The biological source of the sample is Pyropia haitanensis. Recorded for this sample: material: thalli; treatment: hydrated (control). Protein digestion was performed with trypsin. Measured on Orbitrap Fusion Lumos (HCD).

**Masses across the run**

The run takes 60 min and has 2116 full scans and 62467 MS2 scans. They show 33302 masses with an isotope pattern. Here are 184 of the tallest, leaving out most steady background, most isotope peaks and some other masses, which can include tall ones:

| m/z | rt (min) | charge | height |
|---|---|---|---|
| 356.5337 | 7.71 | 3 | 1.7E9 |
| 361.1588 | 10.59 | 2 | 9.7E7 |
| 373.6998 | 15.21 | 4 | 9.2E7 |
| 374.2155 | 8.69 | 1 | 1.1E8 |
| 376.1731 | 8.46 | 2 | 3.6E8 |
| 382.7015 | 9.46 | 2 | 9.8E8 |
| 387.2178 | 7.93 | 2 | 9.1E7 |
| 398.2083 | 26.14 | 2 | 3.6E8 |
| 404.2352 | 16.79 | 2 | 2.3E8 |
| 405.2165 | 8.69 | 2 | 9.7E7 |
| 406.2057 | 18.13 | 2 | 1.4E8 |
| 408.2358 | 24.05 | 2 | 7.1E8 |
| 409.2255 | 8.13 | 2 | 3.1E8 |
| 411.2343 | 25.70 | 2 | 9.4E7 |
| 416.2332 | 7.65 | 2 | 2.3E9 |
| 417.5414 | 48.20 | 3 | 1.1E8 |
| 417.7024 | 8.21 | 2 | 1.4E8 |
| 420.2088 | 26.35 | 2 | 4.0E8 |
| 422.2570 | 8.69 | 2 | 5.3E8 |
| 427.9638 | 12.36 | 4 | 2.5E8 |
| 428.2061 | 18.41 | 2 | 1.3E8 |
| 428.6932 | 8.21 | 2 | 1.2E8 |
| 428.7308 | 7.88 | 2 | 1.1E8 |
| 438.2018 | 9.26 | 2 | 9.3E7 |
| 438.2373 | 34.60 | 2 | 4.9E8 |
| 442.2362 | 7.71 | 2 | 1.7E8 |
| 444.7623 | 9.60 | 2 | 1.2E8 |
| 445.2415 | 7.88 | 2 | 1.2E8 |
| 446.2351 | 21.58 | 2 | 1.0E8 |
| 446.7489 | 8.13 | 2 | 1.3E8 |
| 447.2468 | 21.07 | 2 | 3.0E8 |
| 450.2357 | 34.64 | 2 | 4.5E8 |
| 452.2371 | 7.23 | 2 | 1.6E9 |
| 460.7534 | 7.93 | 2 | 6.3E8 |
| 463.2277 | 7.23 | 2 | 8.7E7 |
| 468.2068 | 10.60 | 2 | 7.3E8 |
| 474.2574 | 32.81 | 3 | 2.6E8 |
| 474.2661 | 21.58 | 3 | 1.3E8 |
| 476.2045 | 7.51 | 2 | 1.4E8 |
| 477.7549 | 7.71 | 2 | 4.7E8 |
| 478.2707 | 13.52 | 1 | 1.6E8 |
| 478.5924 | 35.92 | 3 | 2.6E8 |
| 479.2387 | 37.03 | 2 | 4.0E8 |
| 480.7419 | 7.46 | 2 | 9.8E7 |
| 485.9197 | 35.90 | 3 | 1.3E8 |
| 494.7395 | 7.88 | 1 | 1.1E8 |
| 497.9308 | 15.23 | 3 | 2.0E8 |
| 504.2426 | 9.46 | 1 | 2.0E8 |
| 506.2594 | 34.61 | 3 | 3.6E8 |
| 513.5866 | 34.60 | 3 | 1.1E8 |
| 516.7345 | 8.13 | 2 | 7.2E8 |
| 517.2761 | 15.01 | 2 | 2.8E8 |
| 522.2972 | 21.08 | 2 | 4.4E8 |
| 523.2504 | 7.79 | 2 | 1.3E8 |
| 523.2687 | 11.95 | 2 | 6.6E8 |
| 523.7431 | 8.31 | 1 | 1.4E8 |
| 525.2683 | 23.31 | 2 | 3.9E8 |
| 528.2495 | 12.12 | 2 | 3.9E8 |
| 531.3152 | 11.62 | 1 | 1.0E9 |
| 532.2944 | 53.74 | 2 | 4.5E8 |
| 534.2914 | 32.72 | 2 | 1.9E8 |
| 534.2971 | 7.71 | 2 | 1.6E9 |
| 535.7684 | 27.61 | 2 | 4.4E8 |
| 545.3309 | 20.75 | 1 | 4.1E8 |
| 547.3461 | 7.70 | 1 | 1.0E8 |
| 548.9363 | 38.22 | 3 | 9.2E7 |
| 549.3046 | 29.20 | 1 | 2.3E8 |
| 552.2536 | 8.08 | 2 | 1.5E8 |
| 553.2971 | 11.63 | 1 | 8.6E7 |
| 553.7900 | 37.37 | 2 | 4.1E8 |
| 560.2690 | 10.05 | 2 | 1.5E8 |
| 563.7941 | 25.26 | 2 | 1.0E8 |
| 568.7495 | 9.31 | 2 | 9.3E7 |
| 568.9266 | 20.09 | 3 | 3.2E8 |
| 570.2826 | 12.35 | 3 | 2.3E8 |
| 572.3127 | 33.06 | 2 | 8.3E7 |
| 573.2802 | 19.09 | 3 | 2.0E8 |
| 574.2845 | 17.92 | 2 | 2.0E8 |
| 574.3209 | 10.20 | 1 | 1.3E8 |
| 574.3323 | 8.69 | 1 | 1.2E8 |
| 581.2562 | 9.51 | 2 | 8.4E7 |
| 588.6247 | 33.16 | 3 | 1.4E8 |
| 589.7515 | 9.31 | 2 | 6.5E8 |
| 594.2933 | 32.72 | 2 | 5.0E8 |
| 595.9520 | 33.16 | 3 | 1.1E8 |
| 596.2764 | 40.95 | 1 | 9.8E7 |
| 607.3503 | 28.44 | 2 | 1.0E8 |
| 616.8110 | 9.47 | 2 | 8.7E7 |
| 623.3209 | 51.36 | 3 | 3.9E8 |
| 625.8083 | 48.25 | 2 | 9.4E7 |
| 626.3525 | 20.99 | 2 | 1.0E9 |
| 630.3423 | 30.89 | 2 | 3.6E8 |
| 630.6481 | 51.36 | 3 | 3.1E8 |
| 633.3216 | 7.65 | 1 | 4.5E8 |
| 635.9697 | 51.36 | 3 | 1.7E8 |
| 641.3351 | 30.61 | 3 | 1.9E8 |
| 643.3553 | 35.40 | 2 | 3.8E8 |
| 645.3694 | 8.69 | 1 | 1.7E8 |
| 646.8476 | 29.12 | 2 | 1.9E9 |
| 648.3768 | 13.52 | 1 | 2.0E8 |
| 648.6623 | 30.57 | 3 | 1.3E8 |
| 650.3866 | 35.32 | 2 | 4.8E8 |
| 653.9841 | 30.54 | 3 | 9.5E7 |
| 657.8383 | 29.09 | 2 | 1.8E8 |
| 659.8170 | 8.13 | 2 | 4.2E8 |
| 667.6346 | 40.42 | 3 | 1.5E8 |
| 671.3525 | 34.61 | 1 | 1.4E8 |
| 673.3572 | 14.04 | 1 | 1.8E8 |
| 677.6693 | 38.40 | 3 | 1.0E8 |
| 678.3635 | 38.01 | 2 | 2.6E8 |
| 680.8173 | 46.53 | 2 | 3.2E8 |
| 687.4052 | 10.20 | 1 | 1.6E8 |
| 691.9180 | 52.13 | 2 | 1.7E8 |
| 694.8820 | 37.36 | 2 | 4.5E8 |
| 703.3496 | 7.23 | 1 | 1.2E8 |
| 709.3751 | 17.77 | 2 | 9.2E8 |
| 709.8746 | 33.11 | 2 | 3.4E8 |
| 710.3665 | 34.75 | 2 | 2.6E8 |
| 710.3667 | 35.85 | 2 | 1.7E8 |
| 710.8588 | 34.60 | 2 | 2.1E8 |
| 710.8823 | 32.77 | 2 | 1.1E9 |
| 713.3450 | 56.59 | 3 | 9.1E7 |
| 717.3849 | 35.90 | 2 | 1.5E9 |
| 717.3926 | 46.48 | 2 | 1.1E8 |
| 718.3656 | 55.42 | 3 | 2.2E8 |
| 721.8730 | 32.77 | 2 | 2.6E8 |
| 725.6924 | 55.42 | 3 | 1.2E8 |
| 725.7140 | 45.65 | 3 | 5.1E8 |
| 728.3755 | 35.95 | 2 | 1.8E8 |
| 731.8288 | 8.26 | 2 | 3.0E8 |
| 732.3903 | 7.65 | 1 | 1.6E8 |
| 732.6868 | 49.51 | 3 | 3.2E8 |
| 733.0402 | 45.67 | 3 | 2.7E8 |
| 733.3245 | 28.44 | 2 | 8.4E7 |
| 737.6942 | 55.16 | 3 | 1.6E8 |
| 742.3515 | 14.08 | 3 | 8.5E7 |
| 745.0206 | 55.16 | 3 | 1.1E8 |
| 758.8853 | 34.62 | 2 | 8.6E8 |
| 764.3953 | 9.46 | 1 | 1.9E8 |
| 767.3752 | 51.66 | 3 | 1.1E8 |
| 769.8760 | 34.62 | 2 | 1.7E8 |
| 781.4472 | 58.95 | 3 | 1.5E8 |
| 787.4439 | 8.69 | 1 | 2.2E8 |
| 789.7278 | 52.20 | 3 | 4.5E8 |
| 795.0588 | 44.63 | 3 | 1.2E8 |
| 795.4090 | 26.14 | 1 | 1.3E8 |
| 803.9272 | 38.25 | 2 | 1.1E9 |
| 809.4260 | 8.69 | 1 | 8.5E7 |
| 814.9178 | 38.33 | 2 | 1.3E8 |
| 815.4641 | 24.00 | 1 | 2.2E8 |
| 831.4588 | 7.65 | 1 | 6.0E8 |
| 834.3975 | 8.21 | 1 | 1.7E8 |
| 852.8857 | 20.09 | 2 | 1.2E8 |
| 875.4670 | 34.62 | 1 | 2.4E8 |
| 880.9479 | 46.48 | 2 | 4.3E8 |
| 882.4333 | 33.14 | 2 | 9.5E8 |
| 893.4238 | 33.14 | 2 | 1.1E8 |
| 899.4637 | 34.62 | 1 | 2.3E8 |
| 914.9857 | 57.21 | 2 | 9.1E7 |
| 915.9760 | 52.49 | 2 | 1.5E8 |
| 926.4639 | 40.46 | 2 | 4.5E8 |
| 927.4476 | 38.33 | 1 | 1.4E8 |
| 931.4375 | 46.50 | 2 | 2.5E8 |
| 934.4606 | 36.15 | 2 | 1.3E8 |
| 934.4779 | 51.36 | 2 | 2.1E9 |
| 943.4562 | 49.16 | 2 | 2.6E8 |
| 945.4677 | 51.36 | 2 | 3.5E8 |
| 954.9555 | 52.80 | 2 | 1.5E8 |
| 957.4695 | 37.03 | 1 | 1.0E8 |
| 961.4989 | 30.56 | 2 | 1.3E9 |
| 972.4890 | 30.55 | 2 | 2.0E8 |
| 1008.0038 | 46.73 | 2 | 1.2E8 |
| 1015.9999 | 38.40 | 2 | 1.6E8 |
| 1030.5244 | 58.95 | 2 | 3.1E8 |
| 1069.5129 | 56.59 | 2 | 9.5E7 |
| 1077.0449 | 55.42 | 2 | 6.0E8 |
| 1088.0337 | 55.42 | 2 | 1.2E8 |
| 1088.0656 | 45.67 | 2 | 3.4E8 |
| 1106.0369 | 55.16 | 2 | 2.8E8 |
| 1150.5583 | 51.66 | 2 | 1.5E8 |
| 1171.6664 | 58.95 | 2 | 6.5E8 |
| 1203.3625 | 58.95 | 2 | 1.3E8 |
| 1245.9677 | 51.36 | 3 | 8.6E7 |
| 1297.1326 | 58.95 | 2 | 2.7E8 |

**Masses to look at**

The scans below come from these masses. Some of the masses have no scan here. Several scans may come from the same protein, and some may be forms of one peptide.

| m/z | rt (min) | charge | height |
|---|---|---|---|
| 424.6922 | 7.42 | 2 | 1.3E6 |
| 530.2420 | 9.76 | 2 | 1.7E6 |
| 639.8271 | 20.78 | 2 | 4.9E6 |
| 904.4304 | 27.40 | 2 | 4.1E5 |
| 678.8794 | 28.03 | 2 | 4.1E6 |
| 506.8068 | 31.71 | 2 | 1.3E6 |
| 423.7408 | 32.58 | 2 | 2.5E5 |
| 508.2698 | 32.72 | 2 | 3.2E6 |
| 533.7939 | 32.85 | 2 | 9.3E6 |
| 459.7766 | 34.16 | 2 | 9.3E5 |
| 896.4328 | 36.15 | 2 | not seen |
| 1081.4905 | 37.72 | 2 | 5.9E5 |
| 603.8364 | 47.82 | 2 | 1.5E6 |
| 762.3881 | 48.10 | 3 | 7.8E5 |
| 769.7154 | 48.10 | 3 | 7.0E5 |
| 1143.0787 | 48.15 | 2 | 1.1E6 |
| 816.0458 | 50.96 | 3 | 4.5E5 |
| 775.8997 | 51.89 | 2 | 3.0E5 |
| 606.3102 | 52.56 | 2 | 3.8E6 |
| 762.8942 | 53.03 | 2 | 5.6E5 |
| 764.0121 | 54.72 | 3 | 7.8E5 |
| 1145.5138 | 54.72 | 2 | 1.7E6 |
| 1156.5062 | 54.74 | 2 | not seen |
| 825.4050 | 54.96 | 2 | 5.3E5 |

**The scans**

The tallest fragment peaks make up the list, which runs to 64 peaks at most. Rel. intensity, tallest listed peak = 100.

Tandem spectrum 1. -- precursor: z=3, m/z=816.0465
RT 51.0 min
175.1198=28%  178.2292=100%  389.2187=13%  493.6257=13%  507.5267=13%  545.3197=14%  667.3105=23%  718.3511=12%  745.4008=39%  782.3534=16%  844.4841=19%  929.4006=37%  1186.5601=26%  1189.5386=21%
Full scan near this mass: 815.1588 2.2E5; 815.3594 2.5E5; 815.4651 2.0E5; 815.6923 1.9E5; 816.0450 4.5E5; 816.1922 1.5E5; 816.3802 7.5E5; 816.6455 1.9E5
Peak assignments:
y(1) +R 175.12
y(3) +VD 389.22
y(5) +YD 667.31
y(7) +FD 929.40
y(10) +GSL 1186.56
b(5) 545.32
b(7) +AE 745.40
b(8) +V 844.48
b(11) +DDD 1189.54
Suggested sequence: RVAAFAEVDDDAGSLFDYDVDR - strong, 90%

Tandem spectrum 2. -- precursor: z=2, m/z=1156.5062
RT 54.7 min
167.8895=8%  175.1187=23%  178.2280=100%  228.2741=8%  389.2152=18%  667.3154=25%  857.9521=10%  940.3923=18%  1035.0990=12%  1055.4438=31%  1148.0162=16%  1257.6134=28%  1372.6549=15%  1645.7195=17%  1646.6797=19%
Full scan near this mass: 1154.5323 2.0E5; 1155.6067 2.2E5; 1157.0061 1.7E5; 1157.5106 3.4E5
Peak assignments:
y(1) +R 175.12
y(5) 667.32
b(4) 389.22
b(9) 940.39
b(10) +D 1055.44
b(16) 1645.72
precursor-NH3++ 1148.02
Suggested sequence: VAAFAEVDDDAGSLFDYDVDR with a sodium ion in place of a proton (+21.982 Da) (unlocalised) - weak, 40%

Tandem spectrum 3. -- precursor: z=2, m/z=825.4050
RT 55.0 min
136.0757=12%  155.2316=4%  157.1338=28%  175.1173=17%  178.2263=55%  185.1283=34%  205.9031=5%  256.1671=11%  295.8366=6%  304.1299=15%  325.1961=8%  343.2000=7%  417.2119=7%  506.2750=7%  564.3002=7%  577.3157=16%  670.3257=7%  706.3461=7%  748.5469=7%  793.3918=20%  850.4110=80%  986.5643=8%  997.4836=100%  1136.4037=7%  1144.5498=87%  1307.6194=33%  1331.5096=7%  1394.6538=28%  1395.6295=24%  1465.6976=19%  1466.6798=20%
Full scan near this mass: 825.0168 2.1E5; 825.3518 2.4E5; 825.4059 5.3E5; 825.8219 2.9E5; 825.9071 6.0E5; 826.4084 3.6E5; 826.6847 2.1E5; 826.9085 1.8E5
Peak assignments:
y(1) +R 175.12
y(4) +SMI 506.28
y(5) +A 577.32
y(6) +E 706.35
y(7) +S 793.39
y(8) +G 850.41
y(9) +F 997.48
y(11) +YF 1307.62
y(12) +S 1394.65
y(13) +A 1465.70
b(2) +AL 185.13
b(3) +A 256.17
b(4) +S 343.20
b(11) 1144.55
a(2) 157.13
immonium Y 136.08
Suggested sequence: ALASYFFGSEASMIR - very strong, 99%

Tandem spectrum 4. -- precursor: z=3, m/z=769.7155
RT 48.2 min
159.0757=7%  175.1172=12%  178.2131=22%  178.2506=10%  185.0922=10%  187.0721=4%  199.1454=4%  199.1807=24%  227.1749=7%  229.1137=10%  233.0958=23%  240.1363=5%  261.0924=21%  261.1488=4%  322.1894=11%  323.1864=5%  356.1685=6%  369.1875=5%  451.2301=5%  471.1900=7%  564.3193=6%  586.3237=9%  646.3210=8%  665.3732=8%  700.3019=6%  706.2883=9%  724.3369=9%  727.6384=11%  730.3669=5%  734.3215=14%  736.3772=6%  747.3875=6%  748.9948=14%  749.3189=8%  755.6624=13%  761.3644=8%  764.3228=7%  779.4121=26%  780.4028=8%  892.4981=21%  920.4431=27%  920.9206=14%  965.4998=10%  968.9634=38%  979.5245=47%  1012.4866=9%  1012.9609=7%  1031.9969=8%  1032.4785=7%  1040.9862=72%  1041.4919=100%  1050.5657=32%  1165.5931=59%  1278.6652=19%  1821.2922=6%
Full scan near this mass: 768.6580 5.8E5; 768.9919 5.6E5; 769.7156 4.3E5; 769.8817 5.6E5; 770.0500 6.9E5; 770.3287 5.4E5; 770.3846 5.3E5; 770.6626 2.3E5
Peak assignments:
y(1) +R 175.12
y(9) 965.50
y(17)++ 920.44
y(18)++ +P 968.96
y(19)++ +S 1012.49
y(20)++ +G 1040.99
b(2) +LI 227.17
y(20)-H2O++ 1032.00
y(20)-NH3++ 1032.48
a(2) 199.18
y(20)++ 13C 1041.49
Suggested sequence: LIGSPPGYVGYSEGGYLTEAVR + a sodium ion in place of a proton (+21.982 Da) (site open) - weak, 40%

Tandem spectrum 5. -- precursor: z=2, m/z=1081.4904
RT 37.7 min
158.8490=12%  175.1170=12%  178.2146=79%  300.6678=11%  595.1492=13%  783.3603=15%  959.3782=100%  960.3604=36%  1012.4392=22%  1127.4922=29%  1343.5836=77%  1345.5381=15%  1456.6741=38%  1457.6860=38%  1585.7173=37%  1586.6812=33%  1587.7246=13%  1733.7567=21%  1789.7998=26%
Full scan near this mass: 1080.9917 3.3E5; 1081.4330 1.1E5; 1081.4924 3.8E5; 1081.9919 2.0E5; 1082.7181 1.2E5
Peak assignments:
y(1) +R 175.12
y(6) 783.36
y(9) +DQT 1127.49
y(11) +SE 1343.58
y(12) +L 1456.67
y(13) +E 1585.72
y(15) +GF 1789.80
y(12) 13C 1457.69
Suggested sequence: GGGSLGFELSEDQTESQYTR at M+1 - strong, 90%

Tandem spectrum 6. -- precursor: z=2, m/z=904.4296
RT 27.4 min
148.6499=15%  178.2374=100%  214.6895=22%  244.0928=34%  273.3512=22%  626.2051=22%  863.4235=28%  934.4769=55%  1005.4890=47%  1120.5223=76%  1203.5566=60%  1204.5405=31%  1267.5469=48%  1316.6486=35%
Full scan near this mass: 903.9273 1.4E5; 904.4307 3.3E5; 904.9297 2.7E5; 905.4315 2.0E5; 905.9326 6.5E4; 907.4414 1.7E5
Peak assignments:
y(8) 863.42
y(9) +A 934.48
y(10) +A 1005.49
y(11) +D 1120.52
y(12) +M[+15.9949] 1267.55
y(12)-CH4SO 1203.56
y(13)-CH4SO 1316.65
NE internal 244.09
Suggested sequence: LANEIM[+15.9949]DAANETGSSIR - strong, 90%

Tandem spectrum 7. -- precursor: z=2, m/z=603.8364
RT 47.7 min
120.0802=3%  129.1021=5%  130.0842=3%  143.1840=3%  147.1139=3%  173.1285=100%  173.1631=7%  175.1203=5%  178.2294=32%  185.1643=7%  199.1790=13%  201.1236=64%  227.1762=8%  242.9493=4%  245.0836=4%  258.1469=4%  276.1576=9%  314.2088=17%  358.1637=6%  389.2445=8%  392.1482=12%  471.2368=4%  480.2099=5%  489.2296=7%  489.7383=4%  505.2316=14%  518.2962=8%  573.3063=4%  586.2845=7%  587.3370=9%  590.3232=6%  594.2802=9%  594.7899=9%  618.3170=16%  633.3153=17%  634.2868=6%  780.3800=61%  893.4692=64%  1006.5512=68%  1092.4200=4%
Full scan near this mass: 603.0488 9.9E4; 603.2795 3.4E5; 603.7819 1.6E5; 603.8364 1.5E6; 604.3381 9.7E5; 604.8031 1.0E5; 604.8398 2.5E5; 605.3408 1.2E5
Peak assignments:
y(1) +K 147.11
y(2) +E 276.16
y(3) +I 389.24
y(5) +DE 633.32
y(6) +F 780.38
y(7) +L 893.47
y(8) +I 1006.55
b(2) +TV 201.12
b(3) +I 314.21
y(1)-H2O 129.10
y(1)-NH3 130.08
y(2)-H2O 258.15
a(2) 173.13
IL internal 227.18
DEI internal 358.16
FDE internal 392.15
LFDE internal 505.23
immonium F 120.08
Suggested sequence: TVILFDEIEK - very strong, 99%

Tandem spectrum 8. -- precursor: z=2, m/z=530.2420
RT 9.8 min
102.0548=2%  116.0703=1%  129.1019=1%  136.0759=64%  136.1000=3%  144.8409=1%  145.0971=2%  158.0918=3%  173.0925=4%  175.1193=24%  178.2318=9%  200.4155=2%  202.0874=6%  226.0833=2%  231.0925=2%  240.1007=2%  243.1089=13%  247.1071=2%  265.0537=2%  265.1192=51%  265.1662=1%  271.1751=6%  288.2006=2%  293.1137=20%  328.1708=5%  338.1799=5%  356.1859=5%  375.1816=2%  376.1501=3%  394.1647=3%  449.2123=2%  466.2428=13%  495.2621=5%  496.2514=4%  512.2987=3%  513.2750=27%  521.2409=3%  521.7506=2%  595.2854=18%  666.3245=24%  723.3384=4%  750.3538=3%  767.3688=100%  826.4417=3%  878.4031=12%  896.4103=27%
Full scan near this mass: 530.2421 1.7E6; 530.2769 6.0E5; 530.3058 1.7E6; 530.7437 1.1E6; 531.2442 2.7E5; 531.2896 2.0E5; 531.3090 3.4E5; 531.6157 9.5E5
Peak assignments:
y(1) +R 175.12
y(2) +Y 338.18
y(3) +Q 466.24
y(4) +E 595.29
y(5) +A 666.32
y(6) +T 767.37
y(7) +E 896.41
b(2) +YE 293.11
b(3) +T 394.16
y(1)-NH3 158.09
y(3)-NH3 449.21
y(6)-NH3 750.35
y(6)-H2O++ 375.18
y(7)-H2O 878.40
b(3)-H2O 376.15
a(2) 265.12
precursor-H2O++ 521.24
TA-CO internal 145.10
TA internal 173.09
immonium E 102.05
immonium Y 136.08
Suggested sequence: YETAEQYR - very strong, 99%

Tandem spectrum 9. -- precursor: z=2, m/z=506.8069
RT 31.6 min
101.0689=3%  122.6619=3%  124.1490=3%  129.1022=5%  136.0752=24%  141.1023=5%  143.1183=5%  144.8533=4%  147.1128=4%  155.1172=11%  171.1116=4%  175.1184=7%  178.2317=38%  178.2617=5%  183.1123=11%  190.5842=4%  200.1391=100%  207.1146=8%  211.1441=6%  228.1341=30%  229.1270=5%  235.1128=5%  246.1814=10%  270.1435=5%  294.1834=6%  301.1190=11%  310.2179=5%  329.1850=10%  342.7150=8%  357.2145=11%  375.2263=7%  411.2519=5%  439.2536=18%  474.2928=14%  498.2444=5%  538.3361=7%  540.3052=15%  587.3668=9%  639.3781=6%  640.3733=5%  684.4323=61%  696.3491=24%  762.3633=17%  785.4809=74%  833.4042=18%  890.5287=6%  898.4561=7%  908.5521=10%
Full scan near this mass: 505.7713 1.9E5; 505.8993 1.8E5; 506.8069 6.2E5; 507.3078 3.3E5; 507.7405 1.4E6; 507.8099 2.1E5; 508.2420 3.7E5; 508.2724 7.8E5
Peak assignments:
y(1) +K 147.11
y(2) +V 246.18
y(3) +E 375.23
y(4) +V 474.29
y(5) +L 587.37
y(6) +P 684.43
y(6)++ 342.72
y(7) +T 785.48
b(2) +NI 228.13
b(3) +T 329.19
y(1)-H2O 129.10
y(3)-H2O 357.21
a(2) 200.14
PL internal 211.14
PLVE internal 439.25
Suggested sequence: NITPLVEVK - very strong, 99%

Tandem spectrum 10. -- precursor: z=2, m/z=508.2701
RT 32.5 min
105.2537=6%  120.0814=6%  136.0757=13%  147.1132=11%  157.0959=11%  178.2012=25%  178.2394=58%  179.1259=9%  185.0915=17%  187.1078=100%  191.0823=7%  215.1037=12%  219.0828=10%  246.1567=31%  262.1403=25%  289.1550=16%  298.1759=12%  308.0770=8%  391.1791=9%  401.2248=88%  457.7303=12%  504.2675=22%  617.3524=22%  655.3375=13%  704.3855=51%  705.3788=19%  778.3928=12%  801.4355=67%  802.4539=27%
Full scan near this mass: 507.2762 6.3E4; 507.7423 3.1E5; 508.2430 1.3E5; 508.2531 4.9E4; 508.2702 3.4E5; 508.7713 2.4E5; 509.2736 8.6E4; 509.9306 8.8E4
Peak assignments:
y(1) +K 147.11
y(2) +D 262.14
y(3) +E 391.18
y(4) +L 504.27
y(5) +I 617.35
y(6) +S 704.39
y(7) +P 801.44
y(7)++ 401.22
b(2) +DV 215.10
a(2) 187.11
PS-CO internal 157.10
PS internal 185.09
PSI internal 298.18
Suggested sequence: DVPSILEDK - very strong, 99%

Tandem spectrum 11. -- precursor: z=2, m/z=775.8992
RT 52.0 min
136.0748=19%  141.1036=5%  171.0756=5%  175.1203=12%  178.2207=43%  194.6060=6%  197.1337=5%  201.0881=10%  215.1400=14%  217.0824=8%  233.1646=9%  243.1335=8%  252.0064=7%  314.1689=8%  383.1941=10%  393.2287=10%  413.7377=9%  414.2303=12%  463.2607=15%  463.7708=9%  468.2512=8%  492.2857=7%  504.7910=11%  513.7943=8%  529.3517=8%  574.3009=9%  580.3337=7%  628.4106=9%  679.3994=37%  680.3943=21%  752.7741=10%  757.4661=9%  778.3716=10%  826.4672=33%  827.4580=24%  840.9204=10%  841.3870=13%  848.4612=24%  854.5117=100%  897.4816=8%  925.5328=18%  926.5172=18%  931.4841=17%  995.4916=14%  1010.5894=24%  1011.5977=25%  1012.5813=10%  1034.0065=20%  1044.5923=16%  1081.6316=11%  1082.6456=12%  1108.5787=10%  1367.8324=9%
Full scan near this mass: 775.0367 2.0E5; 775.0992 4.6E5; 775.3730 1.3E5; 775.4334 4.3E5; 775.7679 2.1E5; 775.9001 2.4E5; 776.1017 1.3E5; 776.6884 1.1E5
Peak assignments:
y(1) +R 175.12
y(3) +FA 393.23
y(4) +V 492.29
y(7) +LNE 848.46
y(8) +M[+15.9949] 995.49
y(9) +L 1108.58
b(2) +EI 243.13
b(3) +A 314.17
a(2) 215.14
Suggested sequence: EIAELM[+15.9949]LNEVFAR - strong, 90%

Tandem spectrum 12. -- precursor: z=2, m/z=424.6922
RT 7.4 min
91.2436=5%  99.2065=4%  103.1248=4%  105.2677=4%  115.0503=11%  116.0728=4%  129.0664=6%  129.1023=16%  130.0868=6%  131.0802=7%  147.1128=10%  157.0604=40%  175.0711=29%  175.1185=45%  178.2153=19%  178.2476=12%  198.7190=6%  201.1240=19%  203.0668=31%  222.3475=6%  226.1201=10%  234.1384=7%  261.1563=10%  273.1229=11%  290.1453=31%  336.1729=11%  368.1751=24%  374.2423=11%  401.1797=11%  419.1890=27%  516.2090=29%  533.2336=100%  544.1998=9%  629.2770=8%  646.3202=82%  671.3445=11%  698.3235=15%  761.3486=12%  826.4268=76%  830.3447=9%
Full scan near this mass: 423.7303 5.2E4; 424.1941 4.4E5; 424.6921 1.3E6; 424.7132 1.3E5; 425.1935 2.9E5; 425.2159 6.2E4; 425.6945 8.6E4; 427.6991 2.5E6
Peak assignments:
y(1) +R 175.12
y(2) +D 290.15
y(3) +E 419.19
y(4) +N 533.23
y(5) +L 646.32
y(6) +D 761.35
b(2) +SD 203.07
y(2)-NH3 273.12
y(3)-H2O 401.18
y(4)-NH3 516.21
y(5)-NH3 629.28
a(2) 175.07
Suggested sequence: SDLNEDR - very strong, 99%

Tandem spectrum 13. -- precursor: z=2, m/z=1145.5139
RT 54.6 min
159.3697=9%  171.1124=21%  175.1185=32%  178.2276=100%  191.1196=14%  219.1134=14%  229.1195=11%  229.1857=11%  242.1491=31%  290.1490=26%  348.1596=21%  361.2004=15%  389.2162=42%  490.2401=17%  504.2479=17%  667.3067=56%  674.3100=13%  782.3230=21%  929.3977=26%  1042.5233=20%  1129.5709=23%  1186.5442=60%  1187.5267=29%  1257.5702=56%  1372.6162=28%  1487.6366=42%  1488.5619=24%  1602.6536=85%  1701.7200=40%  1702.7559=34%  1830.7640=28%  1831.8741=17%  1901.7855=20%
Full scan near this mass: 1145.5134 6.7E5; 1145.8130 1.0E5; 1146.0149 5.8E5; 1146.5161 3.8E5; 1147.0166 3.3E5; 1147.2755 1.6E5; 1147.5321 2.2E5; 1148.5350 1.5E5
Against scan 1, this peptide measures about 156.10 Da lighter. Shared peaks include scan 1's y(1), y(5), y(7) and y(10). Moved by the same mass: scan 1's b(5) to 389.22 (b(4) here).
Peak assignments:
y(1) +R 175.12
y(2) +D 290.15
y(4) +DV 504.25
y(5) +Y 667.31
y(6) +D 782.32
y(7) +F 929.40
y(10) +GSL 1186.54
y(11) +A 1257.57
y(12) +D 1372.62
y(13) +D 1487.64
y(14) +D 1602.65
y(15) +V 1701.72
y(16) +E 1830.76
b(2) +VA 171.11
b(3) +A 242.15
b(4) +F 389.22
b(18) 1901.79
AF-CO internal 191.12
AF internal 219.11
EV internal 229.12
Suggested sequence: VAAFAEVDDDAGSLFDYDVDR - very strong, 99%

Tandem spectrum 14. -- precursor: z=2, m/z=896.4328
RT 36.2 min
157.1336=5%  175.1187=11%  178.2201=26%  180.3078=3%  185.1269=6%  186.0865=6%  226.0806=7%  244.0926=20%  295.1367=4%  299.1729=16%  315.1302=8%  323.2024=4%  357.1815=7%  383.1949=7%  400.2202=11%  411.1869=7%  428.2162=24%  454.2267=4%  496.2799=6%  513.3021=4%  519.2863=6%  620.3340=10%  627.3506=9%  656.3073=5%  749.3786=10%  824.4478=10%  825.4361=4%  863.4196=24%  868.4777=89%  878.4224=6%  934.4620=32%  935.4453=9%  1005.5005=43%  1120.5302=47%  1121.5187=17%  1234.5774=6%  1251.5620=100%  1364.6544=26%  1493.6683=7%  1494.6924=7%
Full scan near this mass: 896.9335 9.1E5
Against scan 6, the neutral mass is about 15.99 Da lighter. Recurring here: scan 6's y(8), y(9), y(10) and y(11). Moved by the same mass: that scan's y(12) to 1251.56.
Peak assignments:
y(1) +R 175.12
y(5) 519.29
y(6) +T 620.33
y(7) +E 749.38
y(8) +N 863.42
y(9) +A 934.46
y(10) +A 1005.50
y(11) +D 1120.53
y(12) +M 1251.56
y(13) +I 1364.65
y(14) +E 1493.67
b(2) +LA 185.13
b(3) +N 299.17
b(4) +E 428.22
b(4)-NH3 411.19
a(2) 157.13
a(4) 400.22
AN internal 186.09
NE-H2O internal 226.08
NE internal 244.09
ANE internal 315.13
Suggested sequence: LANEIMDAANETGSSIR - very strong, 99%

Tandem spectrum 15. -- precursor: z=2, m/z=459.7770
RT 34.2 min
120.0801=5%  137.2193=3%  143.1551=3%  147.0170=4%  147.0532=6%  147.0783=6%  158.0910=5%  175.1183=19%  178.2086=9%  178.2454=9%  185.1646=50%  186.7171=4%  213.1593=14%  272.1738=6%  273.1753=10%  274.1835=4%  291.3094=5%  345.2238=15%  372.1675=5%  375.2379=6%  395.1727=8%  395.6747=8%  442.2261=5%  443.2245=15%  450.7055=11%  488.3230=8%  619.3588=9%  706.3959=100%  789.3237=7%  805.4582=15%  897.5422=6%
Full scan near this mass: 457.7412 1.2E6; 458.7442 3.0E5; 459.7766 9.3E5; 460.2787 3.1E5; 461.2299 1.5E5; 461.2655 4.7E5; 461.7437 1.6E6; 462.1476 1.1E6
Peak assignments:
y(1) +R 175.12
y(2) +V 274.18
y(3) +T 375.24
y(4) +L 488.32
y(5) +M 619.36
y(6) +S 706.40
y(7) +V 805.46
b(2) +LV 213.16
y(1)-NH3 158.09
a(2) 185.16
Suggested sequence: LVSMLTVR - very strong, 99%

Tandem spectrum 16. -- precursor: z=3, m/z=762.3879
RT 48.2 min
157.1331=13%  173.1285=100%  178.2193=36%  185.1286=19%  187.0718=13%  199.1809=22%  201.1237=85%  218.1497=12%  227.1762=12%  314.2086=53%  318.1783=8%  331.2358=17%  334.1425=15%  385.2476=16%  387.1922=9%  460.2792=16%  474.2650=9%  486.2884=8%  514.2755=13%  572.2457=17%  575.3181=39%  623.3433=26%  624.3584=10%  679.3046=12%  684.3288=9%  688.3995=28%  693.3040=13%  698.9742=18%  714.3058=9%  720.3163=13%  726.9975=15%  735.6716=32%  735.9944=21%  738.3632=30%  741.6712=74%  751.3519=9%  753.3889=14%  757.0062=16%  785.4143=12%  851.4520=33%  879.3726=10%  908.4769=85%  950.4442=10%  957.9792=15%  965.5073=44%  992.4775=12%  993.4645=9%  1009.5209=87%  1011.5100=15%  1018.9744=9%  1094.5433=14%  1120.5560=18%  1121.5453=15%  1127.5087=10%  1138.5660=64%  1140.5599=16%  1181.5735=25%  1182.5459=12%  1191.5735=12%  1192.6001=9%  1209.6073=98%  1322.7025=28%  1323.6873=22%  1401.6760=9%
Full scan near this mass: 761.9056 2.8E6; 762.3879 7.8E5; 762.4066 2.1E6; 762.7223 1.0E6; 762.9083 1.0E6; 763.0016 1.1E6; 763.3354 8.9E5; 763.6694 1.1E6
Peak assignments:
y(4) 474.27
y(5) +T 575.32
y(6) +L 688.40
y(7) +Y 851.45
y(8) +G 908.48
y(9) +G 965.51
y(10) +E 1094.54
y(11) +S 1181.57
y(13) +GY 1401.68
y(18)++ 957.98
b(2) +LI 227.18
b(8) 785.41
y(19)-H2O++ 992.48
a(2) 199.18
Suggested sequence: LIGSPPGYVGYSEGGYLTEAVR - very strong, 99%

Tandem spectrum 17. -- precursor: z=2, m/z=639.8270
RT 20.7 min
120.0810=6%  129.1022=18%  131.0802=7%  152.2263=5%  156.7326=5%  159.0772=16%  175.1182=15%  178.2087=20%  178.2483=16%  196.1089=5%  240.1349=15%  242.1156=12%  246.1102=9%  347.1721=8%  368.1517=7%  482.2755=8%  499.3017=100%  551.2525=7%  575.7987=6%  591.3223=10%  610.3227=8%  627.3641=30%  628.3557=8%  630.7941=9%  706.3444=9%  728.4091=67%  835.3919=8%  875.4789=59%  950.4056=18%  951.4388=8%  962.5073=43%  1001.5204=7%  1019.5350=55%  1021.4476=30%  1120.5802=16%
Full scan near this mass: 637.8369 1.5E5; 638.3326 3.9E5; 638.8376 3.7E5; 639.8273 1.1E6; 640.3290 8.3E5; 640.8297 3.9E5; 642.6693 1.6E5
Peak assignments:
y(1) +R 175.12
y(4) +PNL 499.30
y(5) +Q 627.36
y(6) +T 728.41
y(7) +F 875.48
y(8) +S 962.51
y(9) +G 1019.54
y(10) +T 1120.58
b(2) +GT 159.08
b(6) 551.25
y(4)-NH3 482.28
y(9)-H2O 1001.52
b(3)-H2O 242.12
a(2) 131.08
TGS internal 246.11
immonium F 120.08
Suggested sequence: GTTGSFTQPNLR - very strong, 99%

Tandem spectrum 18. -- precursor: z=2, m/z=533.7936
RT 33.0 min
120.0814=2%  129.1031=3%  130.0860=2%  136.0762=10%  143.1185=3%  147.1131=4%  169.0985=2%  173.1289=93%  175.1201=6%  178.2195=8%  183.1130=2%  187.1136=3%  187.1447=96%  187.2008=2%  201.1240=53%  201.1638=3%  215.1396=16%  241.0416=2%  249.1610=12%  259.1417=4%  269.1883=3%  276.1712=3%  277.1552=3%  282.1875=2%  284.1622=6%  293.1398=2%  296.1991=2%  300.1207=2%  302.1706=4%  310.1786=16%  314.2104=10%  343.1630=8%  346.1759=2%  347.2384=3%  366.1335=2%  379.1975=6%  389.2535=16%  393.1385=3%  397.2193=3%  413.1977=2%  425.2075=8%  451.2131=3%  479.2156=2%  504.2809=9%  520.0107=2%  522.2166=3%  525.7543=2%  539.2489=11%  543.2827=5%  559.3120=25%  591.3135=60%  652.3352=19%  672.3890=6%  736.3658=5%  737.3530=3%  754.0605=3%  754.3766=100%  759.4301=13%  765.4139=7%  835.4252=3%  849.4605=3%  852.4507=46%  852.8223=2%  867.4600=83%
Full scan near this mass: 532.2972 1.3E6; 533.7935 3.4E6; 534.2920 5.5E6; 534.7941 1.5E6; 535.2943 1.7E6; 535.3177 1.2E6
Peak assignments:
y(1) +K 147.11
y(2) +Y 310.18
y(3) +D 425.21
y(4) +N 539.25
y(5) +I 652.34
y(6) +I 765.41
y(7) +S 852.45
b(2) +TL 215.14
b(3) +S 302.17
y(1)-H2O 129.10
y(1)-NH3 130.09
y(4)-NH3 522.22
y(7)-NH3 835.43
b(3)-H2O 284.16
a(2) 187.14
LSI-H2O internal 296.20
LSI internal 314.21
IND internal 343.16
immonium Y 136.08
Suggested sequence: TLSIINDYK - very strong, 99%

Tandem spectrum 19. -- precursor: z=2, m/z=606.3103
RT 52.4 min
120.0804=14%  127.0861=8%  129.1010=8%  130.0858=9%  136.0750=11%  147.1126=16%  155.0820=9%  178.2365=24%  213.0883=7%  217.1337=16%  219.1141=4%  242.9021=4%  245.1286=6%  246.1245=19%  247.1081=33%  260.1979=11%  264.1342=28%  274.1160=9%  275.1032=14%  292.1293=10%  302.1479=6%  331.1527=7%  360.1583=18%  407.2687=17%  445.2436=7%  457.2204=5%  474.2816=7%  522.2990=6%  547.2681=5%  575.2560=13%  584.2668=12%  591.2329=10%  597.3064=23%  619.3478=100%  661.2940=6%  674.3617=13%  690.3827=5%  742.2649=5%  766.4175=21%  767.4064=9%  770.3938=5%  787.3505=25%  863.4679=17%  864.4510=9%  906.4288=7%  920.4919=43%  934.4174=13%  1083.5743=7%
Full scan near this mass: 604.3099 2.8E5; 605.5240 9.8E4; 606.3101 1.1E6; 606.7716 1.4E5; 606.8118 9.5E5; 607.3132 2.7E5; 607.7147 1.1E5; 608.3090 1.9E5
Peak assignments:
y(1) +K 147.11
y(2) +L 260.20
y(3) +F 407.27
y(4) +D 522.30
y(5) +P 619.35
y(6) +F 766.42
y(7) +P 863.47
y(8) +G 920.49
b(2) +QY 292.13
y(1)-NH3 130.09
b(2)-H2O 274.12
b(2)-NH3 275.10
b(5)-H2O 575.26
b(7)-H2O 787.35
b(8)-H2O 934.42
a(2) 264.13
precursor-H2O++ 597.31
GP-CO internal 127.09
GP internal 155.08
PD internal 213.09
PF-CO internal 217.13
PF internal 245.13
FPD internal 360.16
immonium F 120.08
immonium Y 136.08
Suggested sequence: QYGPFPDFLK - very strong, 99%

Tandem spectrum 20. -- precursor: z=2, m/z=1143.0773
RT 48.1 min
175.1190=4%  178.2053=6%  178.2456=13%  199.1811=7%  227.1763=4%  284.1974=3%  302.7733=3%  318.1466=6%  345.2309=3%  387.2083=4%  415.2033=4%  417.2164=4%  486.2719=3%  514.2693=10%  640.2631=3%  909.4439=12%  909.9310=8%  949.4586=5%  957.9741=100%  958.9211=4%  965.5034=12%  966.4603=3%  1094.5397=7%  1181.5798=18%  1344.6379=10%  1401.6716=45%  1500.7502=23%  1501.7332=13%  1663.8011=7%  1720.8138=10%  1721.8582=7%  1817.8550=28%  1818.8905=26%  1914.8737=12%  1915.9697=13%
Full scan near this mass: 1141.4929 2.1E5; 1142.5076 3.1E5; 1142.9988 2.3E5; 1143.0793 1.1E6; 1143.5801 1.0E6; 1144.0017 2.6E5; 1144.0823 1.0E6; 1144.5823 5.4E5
Same neutral mass as scan 16, in a different charge state and at about the same time. Shared peaks include scan 16's b(2), y(9), y(10), y(11), y(13) and y(18)++.
Peak assignments:
y(1) +R 175.12
y(3) +AV 345.23
y(9) 965.50
y(10) +E 1094.54
y(11) +S 1181.58
y(12) +Y 1344.64
y(13) +G 1401.67
y(14) +V 1500.75
y(15) +Y 1663.80
y(16) +G 1720.81
y(17) +P 1817.86
y(17)++ 909.44
y(18)++ +P 957.97
b(2) +LI 227.18
b(3) +G 284.20
y(18)-NH3++ 949.46
a(2) 199.18
PGY internal 318.15
PGYV internal 417.22
PPGYV internal 514.27
Suggested sequence: LIGSPPGYVGYSEGGYLTEAVR - very strong, 99%

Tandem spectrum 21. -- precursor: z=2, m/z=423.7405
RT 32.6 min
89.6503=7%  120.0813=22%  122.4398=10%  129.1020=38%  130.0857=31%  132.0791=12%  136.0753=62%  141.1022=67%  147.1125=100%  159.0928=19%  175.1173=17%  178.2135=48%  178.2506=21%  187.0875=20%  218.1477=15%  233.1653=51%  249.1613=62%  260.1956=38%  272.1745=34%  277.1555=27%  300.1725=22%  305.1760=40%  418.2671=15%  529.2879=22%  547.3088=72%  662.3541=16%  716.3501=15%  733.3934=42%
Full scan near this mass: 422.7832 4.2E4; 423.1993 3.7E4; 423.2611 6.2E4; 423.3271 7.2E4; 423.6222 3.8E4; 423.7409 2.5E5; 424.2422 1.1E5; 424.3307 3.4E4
Peak assignments:
y(1) +K 147.11
y(2) +A 218.15
y(3) +S 305.18
y(4) +L 418.27
y(5) +E 547.31
y(6) +W 733.39
b(2) +LW 300.17
y(1)-H2O 129.10
y(1)-NH3 130.09
y(5)-H2O 529.29
y(6)-NH3 716.35
a(2) 272.17
immonium W 159.09
Suggested sequence: LWELSAK - very strong, 98%

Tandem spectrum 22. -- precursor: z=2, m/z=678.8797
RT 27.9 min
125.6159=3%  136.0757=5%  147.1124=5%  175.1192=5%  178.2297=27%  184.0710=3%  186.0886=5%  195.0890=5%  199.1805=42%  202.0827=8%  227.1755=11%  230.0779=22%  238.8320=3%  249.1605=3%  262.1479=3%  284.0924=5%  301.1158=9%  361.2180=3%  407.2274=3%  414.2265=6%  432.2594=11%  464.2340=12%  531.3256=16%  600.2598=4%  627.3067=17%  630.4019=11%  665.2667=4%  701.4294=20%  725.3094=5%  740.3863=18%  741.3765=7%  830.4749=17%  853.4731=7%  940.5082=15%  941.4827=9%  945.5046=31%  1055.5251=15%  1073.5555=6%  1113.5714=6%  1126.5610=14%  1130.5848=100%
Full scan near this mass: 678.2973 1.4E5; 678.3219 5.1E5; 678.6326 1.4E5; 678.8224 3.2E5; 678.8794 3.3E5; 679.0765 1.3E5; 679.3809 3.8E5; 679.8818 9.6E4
Peak assignments:
y(1) +R 175.12
y(2) +S 262.15
y(3) +V 361.22
y(4) +A 432.26
y(5) +V 531.33
y(6) +V 630.40
y(7) +A 701.43
y(8) +E 830.47
y(9) +D 945.50
y(10) +Q 1073.56
y(11) +G 1130.58
b(2) +II 227.18
y(8)-NH3++ 407.23
y(11)-NH3 1113.57
a(2) 199.18
GQ internal 186.09
Suggested sequence: IIGQDEAVVAVSR - very strong, 99%
Likely interfering peptide: NDADSLLYSTEK (2+, m/z 678.32): y(1) 147.11, b(2) 230.08, b(3) 301.12, y(4) 464.23, y(6) 740.39, y(7) 853.47, y(9) 1055.53, y(10) 1126.56

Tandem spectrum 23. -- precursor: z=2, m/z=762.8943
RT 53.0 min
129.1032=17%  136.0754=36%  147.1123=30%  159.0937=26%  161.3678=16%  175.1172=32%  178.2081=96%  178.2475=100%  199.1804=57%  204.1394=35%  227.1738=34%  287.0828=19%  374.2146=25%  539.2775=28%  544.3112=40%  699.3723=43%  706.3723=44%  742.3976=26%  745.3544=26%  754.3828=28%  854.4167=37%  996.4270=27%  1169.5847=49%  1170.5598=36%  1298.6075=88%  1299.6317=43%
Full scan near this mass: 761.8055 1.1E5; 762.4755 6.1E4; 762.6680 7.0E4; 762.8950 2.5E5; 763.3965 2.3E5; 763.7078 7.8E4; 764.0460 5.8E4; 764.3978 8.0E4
Peak assignments:
y(1) +K 147.11
y(8) 854.42
y(11) +DSL 1169.58
y(12) +E 1298.61
b(2) +LL 227.17
b(7) 742.40
y(1)-H2O 129.10
a(2) 199.18
precursor-NH3++ 754.38
Suggested sequence: LLEDSLAEEVLSGK plus a sodium ion in place of a proton (+21.982 Da), site not determined - weak, 40%

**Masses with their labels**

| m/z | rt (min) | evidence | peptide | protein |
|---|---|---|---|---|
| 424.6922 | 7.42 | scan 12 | SDLNEDR | rps6 |
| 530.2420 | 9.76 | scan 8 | YETAEQYR | clpC |
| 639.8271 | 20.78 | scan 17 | GTTGSFTQPNLR | Uncharacterized protein (A0ACC3BKR5) |
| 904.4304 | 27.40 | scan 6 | LANEIM[+15.9949]DAANETGSSIR | rps7 |
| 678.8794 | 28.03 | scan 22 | IIGQDEAVVAVSR | clpC |
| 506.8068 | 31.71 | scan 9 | NITPLVEVK | rps7 |
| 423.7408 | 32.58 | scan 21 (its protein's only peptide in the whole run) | LWELSAK | Uncharacterized protein (A0ACC3CEF9) (rests on one peptide) |
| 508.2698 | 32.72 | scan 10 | DVPSILEDK | clpC |
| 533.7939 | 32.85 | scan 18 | TLSIINDYK | rps6 |
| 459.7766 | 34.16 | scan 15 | LVSMLTVR | rps7 |
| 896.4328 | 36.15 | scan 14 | LANEIMDAANETGSSIR | rps7 |
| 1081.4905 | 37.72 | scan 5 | GGGSLGFELSEDQTESQYTR at M+1 | clpC |
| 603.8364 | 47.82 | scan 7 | TVILFDEIEK | clpC |
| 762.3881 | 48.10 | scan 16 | LIGSPPGYVGYSEGGYLTEAVR | clpC |
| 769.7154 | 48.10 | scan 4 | LIGSPPGYVGYSEGGYLTEAVR, carrying a sodium ion in place of a proton (+21.982 Da) at an undetermined site (only a guess) | clpC, if the peptide is right |
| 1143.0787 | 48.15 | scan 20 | LIGSPPGYVGYSEGGYLTEAVR | clpC |
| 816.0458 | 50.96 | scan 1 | RVAAFAEVDDDAGSLFDYDVDR | Uncharacterized protein (A0ACC3BKR5) |
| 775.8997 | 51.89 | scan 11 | EIAELM[+15.9949]LNEVFAR | clpC |
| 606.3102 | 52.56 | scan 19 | QYGPFPDFLK | Uncharacterized protein (A0ACC3BKR5) |
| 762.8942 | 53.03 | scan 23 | LLEDSLAEEVLSGK + a sodium ion in place of a proton (+21.982 Da) (site open) (only a guess) | clpC, if the peptide is right |
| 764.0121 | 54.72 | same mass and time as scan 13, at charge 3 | VAAFAEVDDDAGSLFDYDVDR | Uncharacterized protein (A0ACC3BKR5) |
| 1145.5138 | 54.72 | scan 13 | VAAFAEVDDDAGSLFDYDVDR | Uncharacterized protein (A0ACC3BKR5) |
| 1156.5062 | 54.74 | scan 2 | VAAFAEVDDDAGSLFDYDVDR, carrying a sodium ion in place of a proton (+21.982 Da) at an undetermined site (only a guess) | Uncharacterized protein (A0ACC3BKR5), if the peptide is right |
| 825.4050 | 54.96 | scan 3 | ALASYFFGSEASMIR | clpC |

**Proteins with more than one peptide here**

- Scans 1, 13, 17 and 19: 4 peptides of Uncharacterized protein (I4F81_001160, A0ACC3BKR5, Pyropia yezoensis). These scans cover residues 68-89 and 115-136 of its 141 residues. Scan 2 may belong here too.
- Scans 3, 5, 7, 8, 10, 11, 16, 20 and 22: 8 peptides of ATP-dependent Clp protease ATP-binding subunit ClpA homolog (clpC, Q1XDF4, Pyropia yezoensis). These scans cover residues 231-239, 438-445, 514-526, 561-575, 590-611, 616-625, 672-691 and 728-740 of its 821 residues. Scans 4 and 23 may belong here too.
- Scans 6, 9, 14 and 15: 3 peptides of Small ribosomal subunit protein uS7c (rps7, M9PS06, Pyropia haitanensis). These scans cover residues 22-29, 68-76 and 120-136 of its 156 residues.
- Scans 12 and 18: 2 peptides of Small ribosomal subunit protein bS6c (rps6, M9PR07, Pyropia haitanensis). These scans cover residues 23-38 of its 112 residues.